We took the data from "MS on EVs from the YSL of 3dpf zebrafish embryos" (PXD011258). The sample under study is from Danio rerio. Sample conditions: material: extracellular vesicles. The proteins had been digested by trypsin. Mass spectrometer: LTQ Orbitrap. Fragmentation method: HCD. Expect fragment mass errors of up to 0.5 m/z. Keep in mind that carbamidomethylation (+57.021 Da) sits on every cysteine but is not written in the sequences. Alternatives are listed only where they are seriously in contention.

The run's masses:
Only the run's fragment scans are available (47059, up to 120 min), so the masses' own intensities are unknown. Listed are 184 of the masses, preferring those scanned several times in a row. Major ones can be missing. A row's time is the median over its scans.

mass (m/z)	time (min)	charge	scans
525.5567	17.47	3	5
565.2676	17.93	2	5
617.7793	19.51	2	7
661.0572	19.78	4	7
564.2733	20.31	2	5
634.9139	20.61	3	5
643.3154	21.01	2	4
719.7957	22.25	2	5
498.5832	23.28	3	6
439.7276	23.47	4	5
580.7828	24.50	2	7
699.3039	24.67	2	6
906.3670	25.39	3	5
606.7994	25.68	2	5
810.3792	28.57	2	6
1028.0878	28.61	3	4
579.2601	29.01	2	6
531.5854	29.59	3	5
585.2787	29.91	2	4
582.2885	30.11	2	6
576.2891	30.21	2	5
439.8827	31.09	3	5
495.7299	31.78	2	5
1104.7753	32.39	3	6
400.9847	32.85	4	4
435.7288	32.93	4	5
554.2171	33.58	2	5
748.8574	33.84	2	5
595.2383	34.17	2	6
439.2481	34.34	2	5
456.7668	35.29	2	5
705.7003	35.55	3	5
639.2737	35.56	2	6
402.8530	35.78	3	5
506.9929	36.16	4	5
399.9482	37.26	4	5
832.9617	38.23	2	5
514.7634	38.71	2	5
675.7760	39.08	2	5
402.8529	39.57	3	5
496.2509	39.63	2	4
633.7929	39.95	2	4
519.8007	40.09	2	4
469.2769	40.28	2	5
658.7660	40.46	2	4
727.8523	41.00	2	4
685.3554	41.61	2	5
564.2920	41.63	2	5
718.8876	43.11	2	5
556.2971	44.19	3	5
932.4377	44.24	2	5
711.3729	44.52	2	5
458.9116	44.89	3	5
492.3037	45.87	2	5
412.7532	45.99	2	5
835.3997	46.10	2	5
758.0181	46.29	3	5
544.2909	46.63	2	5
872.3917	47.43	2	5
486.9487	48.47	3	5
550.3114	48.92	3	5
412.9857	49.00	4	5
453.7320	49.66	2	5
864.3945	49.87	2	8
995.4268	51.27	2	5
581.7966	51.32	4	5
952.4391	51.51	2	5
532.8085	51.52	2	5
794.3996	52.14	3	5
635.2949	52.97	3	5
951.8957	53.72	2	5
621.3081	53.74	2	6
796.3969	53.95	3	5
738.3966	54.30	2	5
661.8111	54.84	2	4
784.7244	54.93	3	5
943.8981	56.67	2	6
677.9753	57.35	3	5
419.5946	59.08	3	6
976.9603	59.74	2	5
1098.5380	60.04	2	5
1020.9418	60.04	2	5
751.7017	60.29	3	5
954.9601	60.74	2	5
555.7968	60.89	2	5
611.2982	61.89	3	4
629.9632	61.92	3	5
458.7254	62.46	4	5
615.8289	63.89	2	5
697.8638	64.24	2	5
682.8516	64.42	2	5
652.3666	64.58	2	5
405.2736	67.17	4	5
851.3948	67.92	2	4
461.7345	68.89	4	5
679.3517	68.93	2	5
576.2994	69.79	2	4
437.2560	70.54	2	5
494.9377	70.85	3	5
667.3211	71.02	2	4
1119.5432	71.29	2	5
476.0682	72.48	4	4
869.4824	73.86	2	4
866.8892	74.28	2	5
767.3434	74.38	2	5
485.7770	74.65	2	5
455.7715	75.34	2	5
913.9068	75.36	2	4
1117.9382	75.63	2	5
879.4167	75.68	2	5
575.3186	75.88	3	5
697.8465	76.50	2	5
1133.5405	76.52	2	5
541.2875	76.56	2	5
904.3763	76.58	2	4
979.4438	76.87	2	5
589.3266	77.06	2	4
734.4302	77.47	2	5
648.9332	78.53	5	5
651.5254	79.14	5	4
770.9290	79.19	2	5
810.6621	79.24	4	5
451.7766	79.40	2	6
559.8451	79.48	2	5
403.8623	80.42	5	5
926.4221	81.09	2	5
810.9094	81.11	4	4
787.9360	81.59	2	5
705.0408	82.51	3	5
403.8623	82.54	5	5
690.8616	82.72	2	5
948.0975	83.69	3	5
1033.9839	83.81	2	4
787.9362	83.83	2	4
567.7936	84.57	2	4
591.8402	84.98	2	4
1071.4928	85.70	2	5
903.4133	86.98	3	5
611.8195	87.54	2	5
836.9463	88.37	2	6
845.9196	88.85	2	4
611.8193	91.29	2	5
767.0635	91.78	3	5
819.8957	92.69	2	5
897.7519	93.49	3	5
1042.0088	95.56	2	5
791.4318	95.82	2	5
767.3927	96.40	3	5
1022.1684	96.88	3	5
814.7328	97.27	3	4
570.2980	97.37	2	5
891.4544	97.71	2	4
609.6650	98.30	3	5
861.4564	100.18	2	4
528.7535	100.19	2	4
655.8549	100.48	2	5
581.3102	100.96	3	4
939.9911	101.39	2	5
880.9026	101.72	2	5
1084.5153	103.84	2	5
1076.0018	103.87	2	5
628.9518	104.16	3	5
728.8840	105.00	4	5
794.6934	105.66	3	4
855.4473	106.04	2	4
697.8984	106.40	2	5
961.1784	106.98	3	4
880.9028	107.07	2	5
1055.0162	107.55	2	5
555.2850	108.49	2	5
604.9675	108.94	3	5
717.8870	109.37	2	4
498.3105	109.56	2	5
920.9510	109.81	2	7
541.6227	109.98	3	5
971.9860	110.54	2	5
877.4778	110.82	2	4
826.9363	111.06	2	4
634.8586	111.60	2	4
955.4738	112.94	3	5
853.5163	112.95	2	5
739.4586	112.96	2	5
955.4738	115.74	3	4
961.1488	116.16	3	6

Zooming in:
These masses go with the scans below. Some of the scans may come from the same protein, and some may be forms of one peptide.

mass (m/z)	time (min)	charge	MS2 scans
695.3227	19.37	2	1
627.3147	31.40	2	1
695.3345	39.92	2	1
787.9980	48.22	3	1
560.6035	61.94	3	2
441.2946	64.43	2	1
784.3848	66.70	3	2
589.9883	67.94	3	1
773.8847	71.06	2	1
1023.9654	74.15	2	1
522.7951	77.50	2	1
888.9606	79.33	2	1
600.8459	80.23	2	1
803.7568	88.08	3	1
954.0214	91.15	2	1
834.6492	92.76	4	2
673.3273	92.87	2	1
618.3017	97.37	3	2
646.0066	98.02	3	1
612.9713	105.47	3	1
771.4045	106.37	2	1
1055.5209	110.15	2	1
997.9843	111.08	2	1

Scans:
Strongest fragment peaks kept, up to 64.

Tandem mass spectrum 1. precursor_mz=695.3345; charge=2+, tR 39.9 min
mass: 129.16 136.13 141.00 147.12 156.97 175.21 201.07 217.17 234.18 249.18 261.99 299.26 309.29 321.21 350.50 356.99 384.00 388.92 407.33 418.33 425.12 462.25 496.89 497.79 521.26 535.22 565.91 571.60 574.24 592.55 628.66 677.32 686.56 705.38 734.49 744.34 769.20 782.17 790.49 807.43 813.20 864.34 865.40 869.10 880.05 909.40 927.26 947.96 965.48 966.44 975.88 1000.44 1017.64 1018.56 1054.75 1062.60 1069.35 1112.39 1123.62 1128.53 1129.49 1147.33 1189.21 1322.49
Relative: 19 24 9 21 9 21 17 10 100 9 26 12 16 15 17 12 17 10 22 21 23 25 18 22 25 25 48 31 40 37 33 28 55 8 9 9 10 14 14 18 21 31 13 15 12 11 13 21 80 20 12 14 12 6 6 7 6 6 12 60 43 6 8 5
Best candidate: NFYTGASQTVSSK
P(correct): 99%
Protein: Replication factor C subunit 1 isoform X1 (rfc1, A0AC58J0Q5)
Peak assignments: y1 (147.12), y3 (321.21), y5 (521.26), y8 (807.43), y9 (864.34), y10 (965.48), y11 (1128.53), b2 (261.99), b3 (425.12), b10 (1069.35), y1-H2O (129.16), y2-NH3 (217.17), y2 or a2 (234.18), precursor-H2O(2+) (686.56), Y immonium (136.13), y9 13C (865.40), y10 13C (966.44), y11 13C (1129.49)

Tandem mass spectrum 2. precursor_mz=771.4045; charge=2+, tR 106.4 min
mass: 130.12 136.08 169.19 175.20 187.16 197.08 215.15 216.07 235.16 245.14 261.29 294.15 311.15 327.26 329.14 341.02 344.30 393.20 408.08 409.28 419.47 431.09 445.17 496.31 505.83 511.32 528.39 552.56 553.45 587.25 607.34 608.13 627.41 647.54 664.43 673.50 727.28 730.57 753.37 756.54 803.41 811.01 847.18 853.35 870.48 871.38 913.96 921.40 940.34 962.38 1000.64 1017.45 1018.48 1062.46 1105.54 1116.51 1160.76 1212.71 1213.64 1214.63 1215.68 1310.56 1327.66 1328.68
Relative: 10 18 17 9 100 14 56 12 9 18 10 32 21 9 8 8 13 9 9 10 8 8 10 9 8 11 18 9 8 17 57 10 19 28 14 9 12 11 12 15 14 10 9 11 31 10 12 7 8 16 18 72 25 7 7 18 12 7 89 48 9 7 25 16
Best candidate: TLNPVFNESFVFK
P(correct): 99%
Protein: a variant or close relative of Synaptotagmin-2 isoform X1 (syt2a, A0AC58INT1)
Peak assignments: y2 (294.15), y3 (393.20), y5 (627.41), y6 (756.54), y7 (870.48), y8 (1017.45), y9 (1116.51), y10 (1213.64), y10(2+) (607.34), y11 (1327.66), y11(2+) (664.43), b2 (215.15), b3 (329.14), y1-NH3 (130.12), y11-NH3 (1310.56), b2-H2O (197.08), b3-H2O (311.15), b4-NH3 (409.28), a2 (187.16), y7 13C (871.38), y8 13C (1018.48), y10 13C (1214.63), y11 13C (1328.68)

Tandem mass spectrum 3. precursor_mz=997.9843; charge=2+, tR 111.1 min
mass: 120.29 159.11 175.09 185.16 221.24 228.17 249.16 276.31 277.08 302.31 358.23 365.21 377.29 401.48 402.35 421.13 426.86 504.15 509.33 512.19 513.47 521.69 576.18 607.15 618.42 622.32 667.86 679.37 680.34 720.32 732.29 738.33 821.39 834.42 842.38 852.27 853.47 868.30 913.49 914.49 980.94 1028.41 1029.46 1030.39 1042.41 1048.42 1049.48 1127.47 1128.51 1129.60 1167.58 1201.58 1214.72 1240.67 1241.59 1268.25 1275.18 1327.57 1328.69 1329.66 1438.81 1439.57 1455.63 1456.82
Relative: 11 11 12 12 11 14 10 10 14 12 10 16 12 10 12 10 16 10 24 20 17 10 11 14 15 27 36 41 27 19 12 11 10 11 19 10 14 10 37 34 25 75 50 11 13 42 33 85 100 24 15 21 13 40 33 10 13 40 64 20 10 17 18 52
Best candidate: FTSGFQSIVDAYGIGNYR
P(correct): 99%
Protein: V-type proton ATPase subunit a (atp6v0a1a, Q6NY92)
Peak assignments: y1 (175.09), y4 (509.33), y5 (622.32), y6 (679.37), y7 (842.38), y8 (913.49), y9 (1028.41), y10 (1127.47), y11 (1240.67), y12 (1327.57), y13 (1455.63), b2 (249.16), b8 (868.30), b7-NH3 (738.33), a2 (221.24), a4 (365.21), a5 (512.19), y9 13C (1029.46), y11 13C (1241.59)

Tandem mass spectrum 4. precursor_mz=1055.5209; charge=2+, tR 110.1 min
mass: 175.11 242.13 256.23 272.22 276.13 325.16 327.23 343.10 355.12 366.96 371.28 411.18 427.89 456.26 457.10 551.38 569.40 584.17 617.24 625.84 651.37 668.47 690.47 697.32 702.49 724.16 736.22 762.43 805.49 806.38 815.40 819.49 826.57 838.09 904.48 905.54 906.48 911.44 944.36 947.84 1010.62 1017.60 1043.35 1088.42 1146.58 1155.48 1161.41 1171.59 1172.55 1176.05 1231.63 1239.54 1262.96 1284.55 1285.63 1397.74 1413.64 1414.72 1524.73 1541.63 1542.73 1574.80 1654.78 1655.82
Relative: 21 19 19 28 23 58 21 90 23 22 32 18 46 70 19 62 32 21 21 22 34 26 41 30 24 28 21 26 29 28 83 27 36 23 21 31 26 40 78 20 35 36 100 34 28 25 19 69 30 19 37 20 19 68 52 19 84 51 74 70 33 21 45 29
Best candidate: EAAAILQELQVETYGSMEK
P(correct): 99%
Protein: 26S proteasome non-ATPase regulatory subunit 12 (psmd12, Q8AW07)
Peak assignments: y2 (276.13), y5 (551.38), y7 (815.40), y8 (944.36), y9 (1043.35), y10 (1171.59), y11 (1284.55), y12 (1413.64), y13 (1541.63), y14 (1654.78), b3 (272.22), b4 (343.10), b5 (456.26), b6 (569.40), b7 (697.32), b8 (826.57), y13-H2O(2+) (762.43), b4-H2O (325.16), b5 13C (457.10), y10 13C (1172.55), y11 13C (1285.63), y12 13C (1414.72), y13 13C (1542.73), y14 13C (1655.82)

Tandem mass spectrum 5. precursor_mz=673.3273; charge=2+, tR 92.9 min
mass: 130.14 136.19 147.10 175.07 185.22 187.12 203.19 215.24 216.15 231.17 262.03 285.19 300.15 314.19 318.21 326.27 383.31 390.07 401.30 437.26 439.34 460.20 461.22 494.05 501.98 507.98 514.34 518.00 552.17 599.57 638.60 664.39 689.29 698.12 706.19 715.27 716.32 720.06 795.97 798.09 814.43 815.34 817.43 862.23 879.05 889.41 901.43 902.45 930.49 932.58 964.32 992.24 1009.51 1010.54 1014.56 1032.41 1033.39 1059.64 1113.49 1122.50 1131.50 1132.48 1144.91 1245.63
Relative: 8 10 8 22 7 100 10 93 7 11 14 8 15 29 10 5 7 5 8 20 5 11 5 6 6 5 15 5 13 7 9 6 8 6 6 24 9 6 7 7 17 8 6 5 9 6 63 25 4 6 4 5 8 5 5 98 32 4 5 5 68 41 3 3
Best candidate: TLVMSVYDFDR
P(correct): 99%
Protein: Synaptotagmin-2 isoform X1 (syt2a, A0AC58INT1)
Peak assignments: y1 (175.07), y3 (437.26), y4 (552.17), y5 (715.27), y6 (814.43), y7 (901.43), y8 (1032.41), y9 (1131.50), b2 (215.24), b3 (314.19), y8-H2O (1014.56), y9-H2O (1113.49), b5-H2O (514.34), a2 (187.12), precursor-H2O(2+) (664.39), Y immonium (136.19), y5 13C (716.32), y6 13C (815.34), y7 13C (902.45), y8 13C (1033.39), y9 13C (1132.48)

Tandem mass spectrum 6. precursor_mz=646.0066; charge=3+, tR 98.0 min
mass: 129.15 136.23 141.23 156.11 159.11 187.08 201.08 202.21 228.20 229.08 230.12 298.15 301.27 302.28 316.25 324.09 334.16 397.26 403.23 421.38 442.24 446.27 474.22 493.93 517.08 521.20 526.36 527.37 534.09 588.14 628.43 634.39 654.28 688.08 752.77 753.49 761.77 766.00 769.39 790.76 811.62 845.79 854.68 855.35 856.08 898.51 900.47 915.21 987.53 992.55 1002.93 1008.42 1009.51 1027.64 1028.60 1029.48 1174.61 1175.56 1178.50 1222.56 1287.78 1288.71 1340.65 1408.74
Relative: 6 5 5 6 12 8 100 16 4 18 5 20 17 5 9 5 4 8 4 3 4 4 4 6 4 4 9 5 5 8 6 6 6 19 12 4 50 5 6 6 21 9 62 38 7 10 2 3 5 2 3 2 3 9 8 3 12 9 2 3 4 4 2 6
Best candidate: DISVFSLFEEDKPKPGK
P(correct): 99%
Protein: CD166 antigen homolog A (alcama, Q90460)
Peak assignments: y3 (301.27), y5 (526.36), y6 (654.28), y7 (769.39), y8 (898.51), y9 (1027.64), y10 (1174.61), y10(2+) (588.14), y11 (1287.78), y12(2+) (688.08), y13(2+) (761.77), y15(2+) (854.68), b2 (229.08), b3 (316.25), y1-H2O (129.15), y2-NH3 (187.08), y9-H2O (1009.51), b3-H2O (298.15), b4-H2O (397.26), b8-H2O(2+) (446.27), a2 (201.08), y13-H2O(2+) or y13-NH3(2+) (752.77), y15-H2O(2+) or y15-NH3(2+) (845.79), y10 13C (1175.56)

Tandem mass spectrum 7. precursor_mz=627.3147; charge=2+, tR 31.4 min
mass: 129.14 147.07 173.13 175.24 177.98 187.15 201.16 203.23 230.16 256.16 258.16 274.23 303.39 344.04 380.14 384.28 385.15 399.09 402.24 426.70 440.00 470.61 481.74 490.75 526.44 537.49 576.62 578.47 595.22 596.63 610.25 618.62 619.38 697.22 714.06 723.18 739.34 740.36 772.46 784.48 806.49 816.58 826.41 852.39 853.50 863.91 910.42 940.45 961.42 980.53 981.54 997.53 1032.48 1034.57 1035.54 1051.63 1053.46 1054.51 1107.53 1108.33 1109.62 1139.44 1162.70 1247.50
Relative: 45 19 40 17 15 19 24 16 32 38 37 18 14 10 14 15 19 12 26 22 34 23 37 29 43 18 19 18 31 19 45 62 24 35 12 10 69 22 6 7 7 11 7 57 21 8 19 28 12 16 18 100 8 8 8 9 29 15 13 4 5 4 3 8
Best candidate: DSAQIEGLHAGR
P(correct): 99%
Protein: Uncharacterized protein tnxbb (tnxbb, A0AC58I1G8)
Peak assignments: y4 (440.00), y6 (610.25), y7 (739.34), y8 (852.39), y8(2+) (426.70), y9 (980.53), y9(2+) (490.75), y10 (1051.63), y10(2+) (526.44), b4 (402.24), y10-NH3 (1034.57), b4-NH3 (385.15), precursor-H2O(2+) (618.62), y7 13C (740.36), y8 13C (853.50)

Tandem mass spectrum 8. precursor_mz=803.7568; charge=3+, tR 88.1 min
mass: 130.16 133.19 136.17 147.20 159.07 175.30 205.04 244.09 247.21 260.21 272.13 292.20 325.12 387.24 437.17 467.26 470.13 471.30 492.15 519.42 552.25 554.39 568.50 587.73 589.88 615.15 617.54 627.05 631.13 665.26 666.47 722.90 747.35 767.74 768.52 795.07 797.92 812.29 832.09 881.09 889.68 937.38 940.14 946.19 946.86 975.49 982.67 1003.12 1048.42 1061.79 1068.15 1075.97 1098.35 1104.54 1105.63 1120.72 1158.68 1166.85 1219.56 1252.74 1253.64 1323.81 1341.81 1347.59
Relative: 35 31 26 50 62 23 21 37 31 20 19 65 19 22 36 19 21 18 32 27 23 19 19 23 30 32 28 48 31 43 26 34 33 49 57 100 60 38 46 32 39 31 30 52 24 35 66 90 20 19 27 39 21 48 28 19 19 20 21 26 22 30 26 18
Best candidate: SGFINLDKPANPSSHEVVAWIK
P(correct): 99%
Protein: H/ACA ribonucleoprotein complex subunit DKC1 (dkc1, F1Q749)
Peak assignments: y1 (147.20), y2 (260.21), y11 (1252.74), y11(2+) (627.05), y14(2+) (767.74), y15(2+) (832.09), y16(2+) (889.68), y17(2+) (946.19), y17(3+) (631.13), y18(2+) (1003.12), b3 (292.20), b5 (519.42), b7 (747.35), b13 (1341.81), b18(2+) (946.86), b19(2+) (982.67), b20(2+) (1075.97), b4-H2O (387.24), b13-H2O (1323.81), precursor-H2O(3+) (797.92), W immonium (159.07), y11 13C (1253.64)

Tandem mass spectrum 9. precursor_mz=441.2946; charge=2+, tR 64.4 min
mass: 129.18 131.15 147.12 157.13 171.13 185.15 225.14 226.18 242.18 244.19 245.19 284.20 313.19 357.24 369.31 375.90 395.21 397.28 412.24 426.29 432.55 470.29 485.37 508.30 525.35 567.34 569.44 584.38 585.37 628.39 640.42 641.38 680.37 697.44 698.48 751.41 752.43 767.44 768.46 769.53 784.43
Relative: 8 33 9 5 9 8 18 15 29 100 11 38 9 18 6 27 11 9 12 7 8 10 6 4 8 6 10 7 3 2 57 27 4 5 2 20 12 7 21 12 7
Best candidate: QLGILLPK
P(correct): 95%
Protein: Uncharacterized protein si:dkey-79i2.4 (si:dkey-79i2.4, A0AC58I0M5)
Peak assignments: y1 (147.12), y2 (244.19), y3 (357.24), y4 (470.29), y6 (640.42), b2 (242.18), b4 (412.24), b5 (525.35), y1-H2O (129.18), b2-NH3 (225.14), b4-NH3 (395.21), b5-NH3 (508.30), y6 13C (641.38)

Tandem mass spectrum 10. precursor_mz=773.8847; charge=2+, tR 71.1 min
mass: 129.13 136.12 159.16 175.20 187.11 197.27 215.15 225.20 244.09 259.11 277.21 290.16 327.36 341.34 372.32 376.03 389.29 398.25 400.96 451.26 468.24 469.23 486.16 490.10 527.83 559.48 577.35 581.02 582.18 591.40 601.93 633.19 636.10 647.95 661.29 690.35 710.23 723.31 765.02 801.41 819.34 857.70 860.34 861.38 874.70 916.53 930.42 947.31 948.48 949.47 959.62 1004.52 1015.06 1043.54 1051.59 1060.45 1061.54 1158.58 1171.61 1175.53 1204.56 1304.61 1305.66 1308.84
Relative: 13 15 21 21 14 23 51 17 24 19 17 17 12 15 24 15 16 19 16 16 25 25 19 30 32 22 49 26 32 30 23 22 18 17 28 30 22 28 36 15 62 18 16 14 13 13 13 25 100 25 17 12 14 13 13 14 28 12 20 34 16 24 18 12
Best candidate: EIENLEEISTVDR
P(correct): 99%
Protein: Endoplasmic reticulum protein 44 (erp44, Q6P3G9)
Peak assignments: y1 (175.20), y2 (290.16), y3 (389.29), y4 (490.10), y5 (577.35), y6 (690.35), y7 (819.34), y8 (948.48), y9 (1061.54), y10 (1175.53), y11 (1304.61), b4 (486.16), b10 (1158.58), y7-H2O (801.41), y8-H2O (930.42), y9-H2O (1043.54), b2-H2O (225.20), b4-H2O (468.24), b4-NH3 (469.23), b5-NH3 (582.18), b6-H2O (710.23), a2 (215.15), precursor-H2O(2+) (765.02), y8 13C (949.47), y11 13C (1305.66)

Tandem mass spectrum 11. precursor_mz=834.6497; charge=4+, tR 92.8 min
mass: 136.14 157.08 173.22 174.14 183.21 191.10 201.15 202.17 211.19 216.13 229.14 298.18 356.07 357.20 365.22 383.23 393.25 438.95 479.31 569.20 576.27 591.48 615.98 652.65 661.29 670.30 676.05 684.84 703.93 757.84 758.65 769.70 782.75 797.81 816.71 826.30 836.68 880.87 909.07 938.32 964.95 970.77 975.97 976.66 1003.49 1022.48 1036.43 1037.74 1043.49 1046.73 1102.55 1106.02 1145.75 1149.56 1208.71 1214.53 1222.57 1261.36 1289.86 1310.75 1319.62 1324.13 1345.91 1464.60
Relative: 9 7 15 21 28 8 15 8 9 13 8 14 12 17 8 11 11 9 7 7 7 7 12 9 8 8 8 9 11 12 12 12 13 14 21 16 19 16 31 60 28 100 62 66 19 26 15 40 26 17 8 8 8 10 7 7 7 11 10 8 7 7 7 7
Best candidate: none found

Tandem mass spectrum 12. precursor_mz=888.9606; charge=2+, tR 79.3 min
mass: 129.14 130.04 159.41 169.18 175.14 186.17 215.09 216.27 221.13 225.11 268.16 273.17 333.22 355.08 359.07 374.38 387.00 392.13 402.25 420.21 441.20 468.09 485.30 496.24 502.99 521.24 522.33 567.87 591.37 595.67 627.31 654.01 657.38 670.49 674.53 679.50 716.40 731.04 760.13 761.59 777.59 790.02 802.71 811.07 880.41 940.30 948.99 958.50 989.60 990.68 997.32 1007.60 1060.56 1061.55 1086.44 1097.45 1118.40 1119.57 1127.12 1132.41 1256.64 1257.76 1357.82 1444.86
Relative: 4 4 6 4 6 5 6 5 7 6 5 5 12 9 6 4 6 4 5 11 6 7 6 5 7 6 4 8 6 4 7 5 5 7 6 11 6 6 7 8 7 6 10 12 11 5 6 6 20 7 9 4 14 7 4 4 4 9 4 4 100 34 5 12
Best candidate: FGQSTPVAVESTADLVR
P(correct): 99%
Protein: LAS1-like ribosome biogenesis factor (las1l, A2CF03)
Peak assignments: y1 (175.14), y6 (674.53), y7 (761.59), y9 (989.60), y10 (1060.56), y12 (1256.64), y13 (1357.82), y13(2+) (679.50), y14 (1444.86), b3 (333.22), b4 (420.21), b5 (521.24), y4-NH3 (485.30), y6-NH3 (657.38), b4-H2O (402.25), y9 13C (990.68), y10 13C (1061.55), y12 13C (1257.76)

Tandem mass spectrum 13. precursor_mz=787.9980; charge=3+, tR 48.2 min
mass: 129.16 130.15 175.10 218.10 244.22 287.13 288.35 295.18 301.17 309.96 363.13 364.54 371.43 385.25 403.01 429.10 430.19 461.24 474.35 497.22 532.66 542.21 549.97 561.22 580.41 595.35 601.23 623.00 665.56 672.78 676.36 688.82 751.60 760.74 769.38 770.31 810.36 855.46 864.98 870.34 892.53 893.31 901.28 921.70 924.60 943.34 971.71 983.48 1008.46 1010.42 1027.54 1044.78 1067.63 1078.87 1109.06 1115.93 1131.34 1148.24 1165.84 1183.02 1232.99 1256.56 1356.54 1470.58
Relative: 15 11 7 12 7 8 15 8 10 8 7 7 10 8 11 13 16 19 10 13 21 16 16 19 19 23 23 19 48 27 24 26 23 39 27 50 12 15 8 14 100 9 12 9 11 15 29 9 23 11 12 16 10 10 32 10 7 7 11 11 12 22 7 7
Best candidate: EGSM[Oxidation]GTPDTDVFTCTEEGEKR
P(correct): 99%
Protein: 26S proteasome non-ATPase regulatory subunit 12 (psmd12, Q8AW07)
Peak assignments: y1 (175.10), y5(2+) (309.96), y8 (1008.46), y10 (1256.56), y12 (1470.58), y15(2+) (892.53), y15(3+) (595.35), y16(2+) (943.34), y17(2+) (971.71), y18(2+) (1044.78), b7 (676.36), y5-NH3 (601.23), b6-H2O (561.22)

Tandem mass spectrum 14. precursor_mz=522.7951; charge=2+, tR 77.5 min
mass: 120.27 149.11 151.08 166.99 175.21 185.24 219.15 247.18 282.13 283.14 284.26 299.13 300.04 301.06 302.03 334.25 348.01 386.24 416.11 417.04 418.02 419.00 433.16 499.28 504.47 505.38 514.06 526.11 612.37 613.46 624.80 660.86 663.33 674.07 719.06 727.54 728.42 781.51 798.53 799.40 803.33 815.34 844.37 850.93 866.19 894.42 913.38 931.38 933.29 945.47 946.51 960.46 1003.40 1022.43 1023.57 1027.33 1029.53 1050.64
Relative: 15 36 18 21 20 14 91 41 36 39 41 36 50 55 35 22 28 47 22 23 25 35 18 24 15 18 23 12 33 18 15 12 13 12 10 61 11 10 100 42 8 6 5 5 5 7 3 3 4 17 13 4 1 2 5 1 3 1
Best candidate: VFADLIPNR
P(correct): 99%
Protein: Broad substrate specificity ATP-binding cassette transporter ABCG2c isoform X1 (abcg2c, A0A8M2B3F2)
Peak assignments: y1 (175.21), y3 (386.24), y4 (499.28), y5 (612.37), y6 (727.54), y7 (798.53), y8 (945.47), b2 (247.18), b4 (433.16), y7-NH3 (781.51), a2 (219.15), precursor-H2O(2+) (514.06), F immonium (120.27), y6 13C (728.42), y7 13C (799.40), y8 13C (946.51)

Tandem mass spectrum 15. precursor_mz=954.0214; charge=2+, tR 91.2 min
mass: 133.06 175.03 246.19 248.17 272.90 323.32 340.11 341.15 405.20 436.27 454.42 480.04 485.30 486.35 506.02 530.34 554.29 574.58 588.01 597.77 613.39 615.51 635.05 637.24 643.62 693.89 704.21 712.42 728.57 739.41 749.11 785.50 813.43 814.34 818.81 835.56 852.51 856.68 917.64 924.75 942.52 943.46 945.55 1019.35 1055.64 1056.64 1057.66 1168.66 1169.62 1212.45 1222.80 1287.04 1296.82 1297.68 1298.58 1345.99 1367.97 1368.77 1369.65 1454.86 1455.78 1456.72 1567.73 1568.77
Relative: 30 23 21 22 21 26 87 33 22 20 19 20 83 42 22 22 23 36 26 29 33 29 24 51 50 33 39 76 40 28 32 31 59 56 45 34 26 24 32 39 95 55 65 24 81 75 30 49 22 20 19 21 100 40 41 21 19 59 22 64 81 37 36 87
Best candidate: NPQLSAQLLETVQPAAAR
P(correct): 99%
Protein: Testis-expressed protein 10 homolog (tex10, Q803M3)
Peak assignments: y1 (175.03), y2 (246.19), y5 (485.30), y6 (613.39), y7 (712.42), y8 (813.43), y9 (942.52), y10 (1055.64), y11 (1168.66), y12 (1296.82), y13 (1367.97), y14 (1454.86), y15 (1567.73), b3 (340.11), b7 (739.41), b8 (852.51), b4-NH3 (436.27), y9 13C (943.46), y11 13C (1169.62), y12 13C (1297.68)

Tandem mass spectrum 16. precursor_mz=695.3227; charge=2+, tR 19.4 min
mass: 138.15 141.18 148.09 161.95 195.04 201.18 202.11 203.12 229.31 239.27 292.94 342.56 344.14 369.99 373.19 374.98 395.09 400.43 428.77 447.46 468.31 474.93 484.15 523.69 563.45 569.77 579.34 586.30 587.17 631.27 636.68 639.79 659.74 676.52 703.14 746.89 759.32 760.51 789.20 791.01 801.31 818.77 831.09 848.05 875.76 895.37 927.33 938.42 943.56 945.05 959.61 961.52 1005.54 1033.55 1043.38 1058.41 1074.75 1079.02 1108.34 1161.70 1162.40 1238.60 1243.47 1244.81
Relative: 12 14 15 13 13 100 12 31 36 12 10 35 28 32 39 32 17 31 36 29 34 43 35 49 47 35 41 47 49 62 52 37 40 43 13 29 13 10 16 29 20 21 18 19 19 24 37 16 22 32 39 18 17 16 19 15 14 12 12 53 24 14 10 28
Best candidate: DLDSAEKEEPEK
P(correct): 99%
Protein: Synaptotagmin-2 isoform X1 (syt2a, A0AC58INT1)
Peak assignments: y3 (373.19), y8 (959.61), y9(2+) (523.69), y10 (1161.70), b2 (229.31), b3 (344.14), b11 (1243.47), a2 (201.18), y5 or b6 (631.27), y6 or b7 (759.32)

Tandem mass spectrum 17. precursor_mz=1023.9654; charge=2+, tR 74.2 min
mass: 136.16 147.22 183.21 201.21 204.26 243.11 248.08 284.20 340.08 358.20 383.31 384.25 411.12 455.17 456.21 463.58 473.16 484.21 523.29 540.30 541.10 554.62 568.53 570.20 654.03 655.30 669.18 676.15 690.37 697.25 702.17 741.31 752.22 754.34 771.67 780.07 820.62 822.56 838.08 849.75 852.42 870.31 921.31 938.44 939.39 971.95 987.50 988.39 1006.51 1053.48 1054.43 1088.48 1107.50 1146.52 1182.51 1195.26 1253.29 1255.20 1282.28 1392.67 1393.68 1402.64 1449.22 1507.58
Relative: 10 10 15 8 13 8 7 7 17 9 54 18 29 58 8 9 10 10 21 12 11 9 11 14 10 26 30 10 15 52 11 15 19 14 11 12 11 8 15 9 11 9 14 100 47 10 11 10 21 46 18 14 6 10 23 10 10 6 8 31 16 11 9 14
Best candidate: [Gln->pyro-Glu]-QADIEDPLEDPATGDNVHK
P(correct): 99%
Protein: V-type proton ATPase subunit a (atp6v0a1a, Q6NY92)
Peak assignments: y1 (147.22), y2 (284.20), y3 (383.31), y6 (669.18), y9 (938.44), y10 (1053.48), y11 (1182.51), y13 (1392.67), y13(2+) (697.25), y14 (1507.58), y14(2+) (754.34), b2 (183.21), b4 (411.12), b5 (540.30), b6 (655.30), b7 (752.22), b5-NH3 (523.29), y3 13C (384.25), y9 13C (939.39), y10 13C (1054.43), y13 13C (1393.68)

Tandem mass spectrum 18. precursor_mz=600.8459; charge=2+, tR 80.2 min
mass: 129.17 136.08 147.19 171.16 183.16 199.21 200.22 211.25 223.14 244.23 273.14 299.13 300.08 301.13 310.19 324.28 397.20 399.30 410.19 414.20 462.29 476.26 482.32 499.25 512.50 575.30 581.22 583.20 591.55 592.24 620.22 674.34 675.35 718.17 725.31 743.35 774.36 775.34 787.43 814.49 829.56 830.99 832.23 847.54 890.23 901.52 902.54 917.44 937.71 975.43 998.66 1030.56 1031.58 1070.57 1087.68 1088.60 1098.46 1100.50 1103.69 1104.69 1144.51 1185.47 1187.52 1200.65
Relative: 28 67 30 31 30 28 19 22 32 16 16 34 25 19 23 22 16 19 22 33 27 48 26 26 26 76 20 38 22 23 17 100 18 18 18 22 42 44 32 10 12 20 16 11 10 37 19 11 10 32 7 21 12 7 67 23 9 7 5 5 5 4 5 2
Best candidate: LGENLVVSLEK
P(correct): 99%
Protein: CD166 antigen homolog A (alcama, Q90460)
Peak assignments: y1 (147.19), y4 (476.26), y5 (575.30), y6 (674.34), y7 (787.43), y8 (901.52), y9 (1030.56), y10 (1087.68), b2 (171.16), b4 (414.20), b7 (725.31), y1-H2O (129.17), y10-NH3 (1070.57), b4-NH3 (397.20), y6 13C (675.35), y8 13C (902.54), y9 13C (1031.58), y10 13C (1088.60)

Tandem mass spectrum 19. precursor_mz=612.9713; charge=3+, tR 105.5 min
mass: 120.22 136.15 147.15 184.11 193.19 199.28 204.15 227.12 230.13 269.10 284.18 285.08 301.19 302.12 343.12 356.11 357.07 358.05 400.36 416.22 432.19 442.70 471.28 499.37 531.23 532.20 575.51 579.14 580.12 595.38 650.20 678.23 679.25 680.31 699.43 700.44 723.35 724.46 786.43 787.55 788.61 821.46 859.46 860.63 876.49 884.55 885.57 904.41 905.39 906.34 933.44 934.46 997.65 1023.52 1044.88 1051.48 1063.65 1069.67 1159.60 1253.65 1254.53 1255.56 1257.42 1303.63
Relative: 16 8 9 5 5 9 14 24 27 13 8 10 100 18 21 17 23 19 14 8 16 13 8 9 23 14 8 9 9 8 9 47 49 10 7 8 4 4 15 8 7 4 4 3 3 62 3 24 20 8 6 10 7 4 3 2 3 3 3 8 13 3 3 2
Best candidate: HMYVFPEFSDLAVPGK
P(correct): 99%
Protein: Endoplasmic reticulum protein 44 (erp44, Q6P3G9)
Peak assignments: y1 (147.15), y2 (204.15), y3 (301.19), y4 (400.36), y5 (471.28), y7 (699.43), y8 (786.43), y9 (933.44), y11 (1159.60), y11(2+) (580.12), b2 (269.10), b3 (432.19), b4 (531.23), b5 (678.23), b7 (904.41), b8 (1051.48), b10 (1253.65), y3-NH3 (284.18), a7 (876.49), F immonium (120.22), Y immonium (136.15), y8 13C (787.55)

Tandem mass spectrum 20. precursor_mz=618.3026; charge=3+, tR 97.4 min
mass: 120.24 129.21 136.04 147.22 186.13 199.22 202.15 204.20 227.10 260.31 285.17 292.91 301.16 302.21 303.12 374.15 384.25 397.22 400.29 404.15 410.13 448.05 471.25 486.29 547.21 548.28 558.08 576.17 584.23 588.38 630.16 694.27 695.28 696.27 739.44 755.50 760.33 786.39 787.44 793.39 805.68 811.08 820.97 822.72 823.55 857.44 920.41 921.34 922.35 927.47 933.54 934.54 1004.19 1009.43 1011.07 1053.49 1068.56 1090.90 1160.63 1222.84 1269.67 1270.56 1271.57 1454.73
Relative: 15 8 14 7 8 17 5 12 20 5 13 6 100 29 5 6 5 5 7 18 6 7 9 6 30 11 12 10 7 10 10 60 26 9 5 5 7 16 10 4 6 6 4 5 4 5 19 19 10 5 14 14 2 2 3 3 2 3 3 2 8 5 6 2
Against scan 19, this peptide measures about 15.99 Da heavier. Recurring here: scan 19's y1, y2, y3, y4, y5, y8 and y9. Moved by the same mass: that scan's b2 to 285.17, b3 to 448.05, b4 to 547.21, b5 to 694.27, b7 to 920.41.
Best candidate: HM[Oxidation]YVFPEFSDLAVPGK
P(correct): 99%
Protein: Endoplasmic reticulum protein 44 (erp44, Q6P3G9)
Peak assignments: y1 (147.22), y2 (204.20), y3 (301.16), y4 (400.29), y5 (471.25), y6 (584.23), y6(2+) (292.91), y8 (786.39), y9 (933.54), b2 (285.17), b3 (448.05), b4 (547.21), b5 (694.27), b7 (920.41), b10 (1269.67), y2-H2O (186.13), F immonium (120.24), Y immonium (136.04), b4 13C (548.28), b5 13C (695.28), y8 13C (787.44), b10 13C (1270.56)

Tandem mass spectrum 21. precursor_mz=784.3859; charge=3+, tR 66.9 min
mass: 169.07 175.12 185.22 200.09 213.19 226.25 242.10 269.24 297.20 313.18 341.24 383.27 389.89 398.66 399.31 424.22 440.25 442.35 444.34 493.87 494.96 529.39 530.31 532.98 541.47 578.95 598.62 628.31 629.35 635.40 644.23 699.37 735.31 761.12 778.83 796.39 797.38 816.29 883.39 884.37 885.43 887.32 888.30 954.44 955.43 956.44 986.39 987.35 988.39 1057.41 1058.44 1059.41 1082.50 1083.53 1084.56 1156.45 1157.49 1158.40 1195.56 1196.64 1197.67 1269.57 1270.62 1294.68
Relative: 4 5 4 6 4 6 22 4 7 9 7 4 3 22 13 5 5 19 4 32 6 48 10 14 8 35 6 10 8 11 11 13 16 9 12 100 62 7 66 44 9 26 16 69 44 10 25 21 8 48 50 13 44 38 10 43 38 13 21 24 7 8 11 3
Best candidate: YAAATGGPPPTPLPNMDQAGTPAR
P(correct): 50%
Protein: Zinc finger transcription factor detour (gli1, Q800Z9), if the peptide is right
Peak assignments: y1 (175.12), y4 (444.34), y12 (1270.62), y14(2+) (735.31), b10 (883.39), b10(2+) (442.35), b12(2+) (541.47), b20(2+) (954.44), b10 13C (884.37)

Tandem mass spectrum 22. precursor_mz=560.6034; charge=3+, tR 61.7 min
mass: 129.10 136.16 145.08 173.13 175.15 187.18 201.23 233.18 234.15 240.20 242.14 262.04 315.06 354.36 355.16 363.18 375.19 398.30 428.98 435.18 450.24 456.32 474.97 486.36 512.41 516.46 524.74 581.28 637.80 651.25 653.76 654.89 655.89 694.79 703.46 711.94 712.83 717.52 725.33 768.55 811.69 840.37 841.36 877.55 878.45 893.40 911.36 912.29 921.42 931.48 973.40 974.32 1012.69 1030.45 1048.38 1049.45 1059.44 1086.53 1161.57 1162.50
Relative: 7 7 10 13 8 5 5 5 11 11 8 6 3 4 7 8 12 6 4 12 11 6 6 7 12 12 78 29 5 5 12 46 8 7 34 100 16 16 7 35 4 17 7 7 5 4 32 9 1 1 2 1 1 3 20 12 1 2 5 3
Best candidate: GSINFLHADCDKFR
P(correct): 99%
Protein: Endoplasmic reticulum protein 44 (erp44, Q6P3G9)
Peak assignments: y1 (175.15), y3 (450.24), y5 (725.33), y5(2+) (363.18), y7 (911.36), y7(2+) (456.32), y8 (1048.38), y8(2+) (524.74), y9 (1161.57), y9(2+) (581.28), y10(2+) (654.89), y11(2+) (711.94), y12(2+) (768.55), b2 (145.08), y7-H2O (893.40), y8-H2O (1030.45), b3-H2O (240.20), b4-NH3 (355.16), y6 or b8 (840.37), y7 13C (912.29), y8 13C (1049.45), y9 13C (1162.50)

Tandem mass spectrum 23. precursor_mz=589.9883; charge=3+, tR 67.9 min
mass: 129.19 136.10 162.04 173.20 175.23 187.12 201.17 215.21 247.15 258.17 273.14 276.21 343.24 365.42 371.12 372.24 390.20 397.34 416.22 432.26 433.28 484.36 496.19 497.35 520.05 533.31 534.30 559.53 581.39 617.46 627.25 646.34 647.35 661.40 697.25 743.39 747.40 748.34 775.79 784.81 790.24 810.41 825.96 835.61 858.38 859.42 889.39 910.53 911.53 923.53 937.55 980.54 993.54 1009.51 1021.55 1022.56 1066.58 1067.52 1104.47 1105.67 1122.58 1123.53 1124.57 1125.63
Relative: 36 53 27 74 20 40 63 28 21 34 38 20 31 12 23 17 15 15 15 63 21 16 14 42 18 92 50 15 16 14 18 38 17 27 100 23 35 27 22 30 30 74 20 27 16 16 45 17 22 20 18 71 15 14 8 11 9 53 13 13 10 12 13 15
Best candidate: VTVTDKDVYTLTGVTR
P(correct): 99%
Protein: CD166 antigen homolog A (alcama, Q90460)
Peak assignments: y1 (175.23), y2 (276.21), y4 (432.26), y5 (533.31), y6 (646.34), y7 (747.40), y8 (910.53), y9 (1009.51), y10 (1124.57), y14(2+) (784.81), b2 (201.17), b8 (858.38), b9 (1021.55), b10 (1122.58), b13(2+) (697.25), y15-H2O(2+) (825.96), a2 (173.20), y11(2+) or b6-NH3 (627.25), Y immonium (136.10), y4 13C (433.28), y6 13C (647.35)

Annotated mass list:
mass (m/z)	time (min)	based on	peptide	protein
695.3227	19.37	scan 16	DLDSAEKEEPEK	syt2a
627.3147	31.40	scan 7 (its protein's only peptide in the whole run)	DSAQIEGLHAGR	tnxbb (rests on one peptide)
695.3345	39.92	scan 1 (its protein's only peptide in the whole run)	NFYTGASQTVSSK	rfc1 (rests on one peptide)
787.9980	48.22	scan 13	EGSM[Oxidation]GTPDTDVFTCTEEGEKR	psmd12
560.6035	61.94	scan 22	GSINFLHADCDKFR	erp44
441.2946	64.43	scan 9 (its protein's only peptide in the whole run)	QLGILLPK	si:dkey-79i2.4 (rests on one peptide)
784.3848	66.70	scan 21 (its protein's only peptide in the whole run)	YAAATGGPPPTPLPNMDQAGTPAR (uncertain)	gli1, if the peptide is right (rests on one peptide)
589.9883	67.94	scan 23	VTVTDKDVYTLTGVTR	alcama
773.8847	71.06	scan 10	EIENLEEISTVDR	erp44
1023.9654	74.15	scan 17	[Gln->pyro-Glu]-QADIEDPLEDPATGDNVHK	atp6v0a1a
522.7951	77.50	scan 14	VFADLIPNR	abcg2c
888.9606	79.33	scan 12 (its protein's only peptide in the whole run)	FGQSTPVAVESTADLVR	las1l (rests on one peptide)
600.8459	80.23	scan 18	LGENLVVSLEK	alcama
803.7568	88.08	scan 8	SGFINLDKPANPSSHEVVAWIK	dkc1
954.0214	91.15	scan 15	NPQLSAQLLETVQPAAAR	tex10
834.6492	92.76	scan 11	not assigned	-
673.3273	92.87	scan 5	TLVMSVYDFDR	syt2a
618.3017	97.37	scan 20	HM[Oxidation]YVFPEFSDLAVPGK	erp44
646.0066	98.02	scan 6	DISVFSLFEEDKPKPGK	alcama
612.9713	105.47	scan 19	HMYVFPEFSDLAVPGK	erp44
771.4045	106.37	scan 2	TLNPVFNESFVFK	a variant or close relative of syt2a
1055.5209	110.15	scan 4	EAAAILQELQVETYGSMEK	psmd12
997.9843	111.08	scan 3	FTSGFQSIVDAYGIGNYR	atp6v0a1a

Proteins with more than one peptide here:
- Scans 2, 5 and 16: 3 peptides of Synaptotagmin-2 isoform X1 (syt2a, A0AC58INT1) or of its close relatives.
- Scans 3 and 17: 2 peptides of V-type proton ATPase subunit a (atp6v0a1a, Q6NY92). These scans cover residues 199-217 and 370-387 of its 834 residues.
- Scans 4 and 13: 2 peptides of 26S proteasome non-ATPase regulatory subunit 12 (psmd12, Q8AW07). These scans cover residues 161-179 and 330-350 of its 456 residues.
- Scans 6, 18 and 23: 3 peptides of CD166 antigen homolog A (alcama, Q90460). These scans cover residues 283-298, 339-349 and 482-498 of its 564 residues.
- Scans 10, 19, 20 and 22: 3 peptides of Endoplasmic reticulum protein 44 (erp44, Q6P3G9). These scans cover residues 146-158, 292-305 and 328-343 of its 408 residues.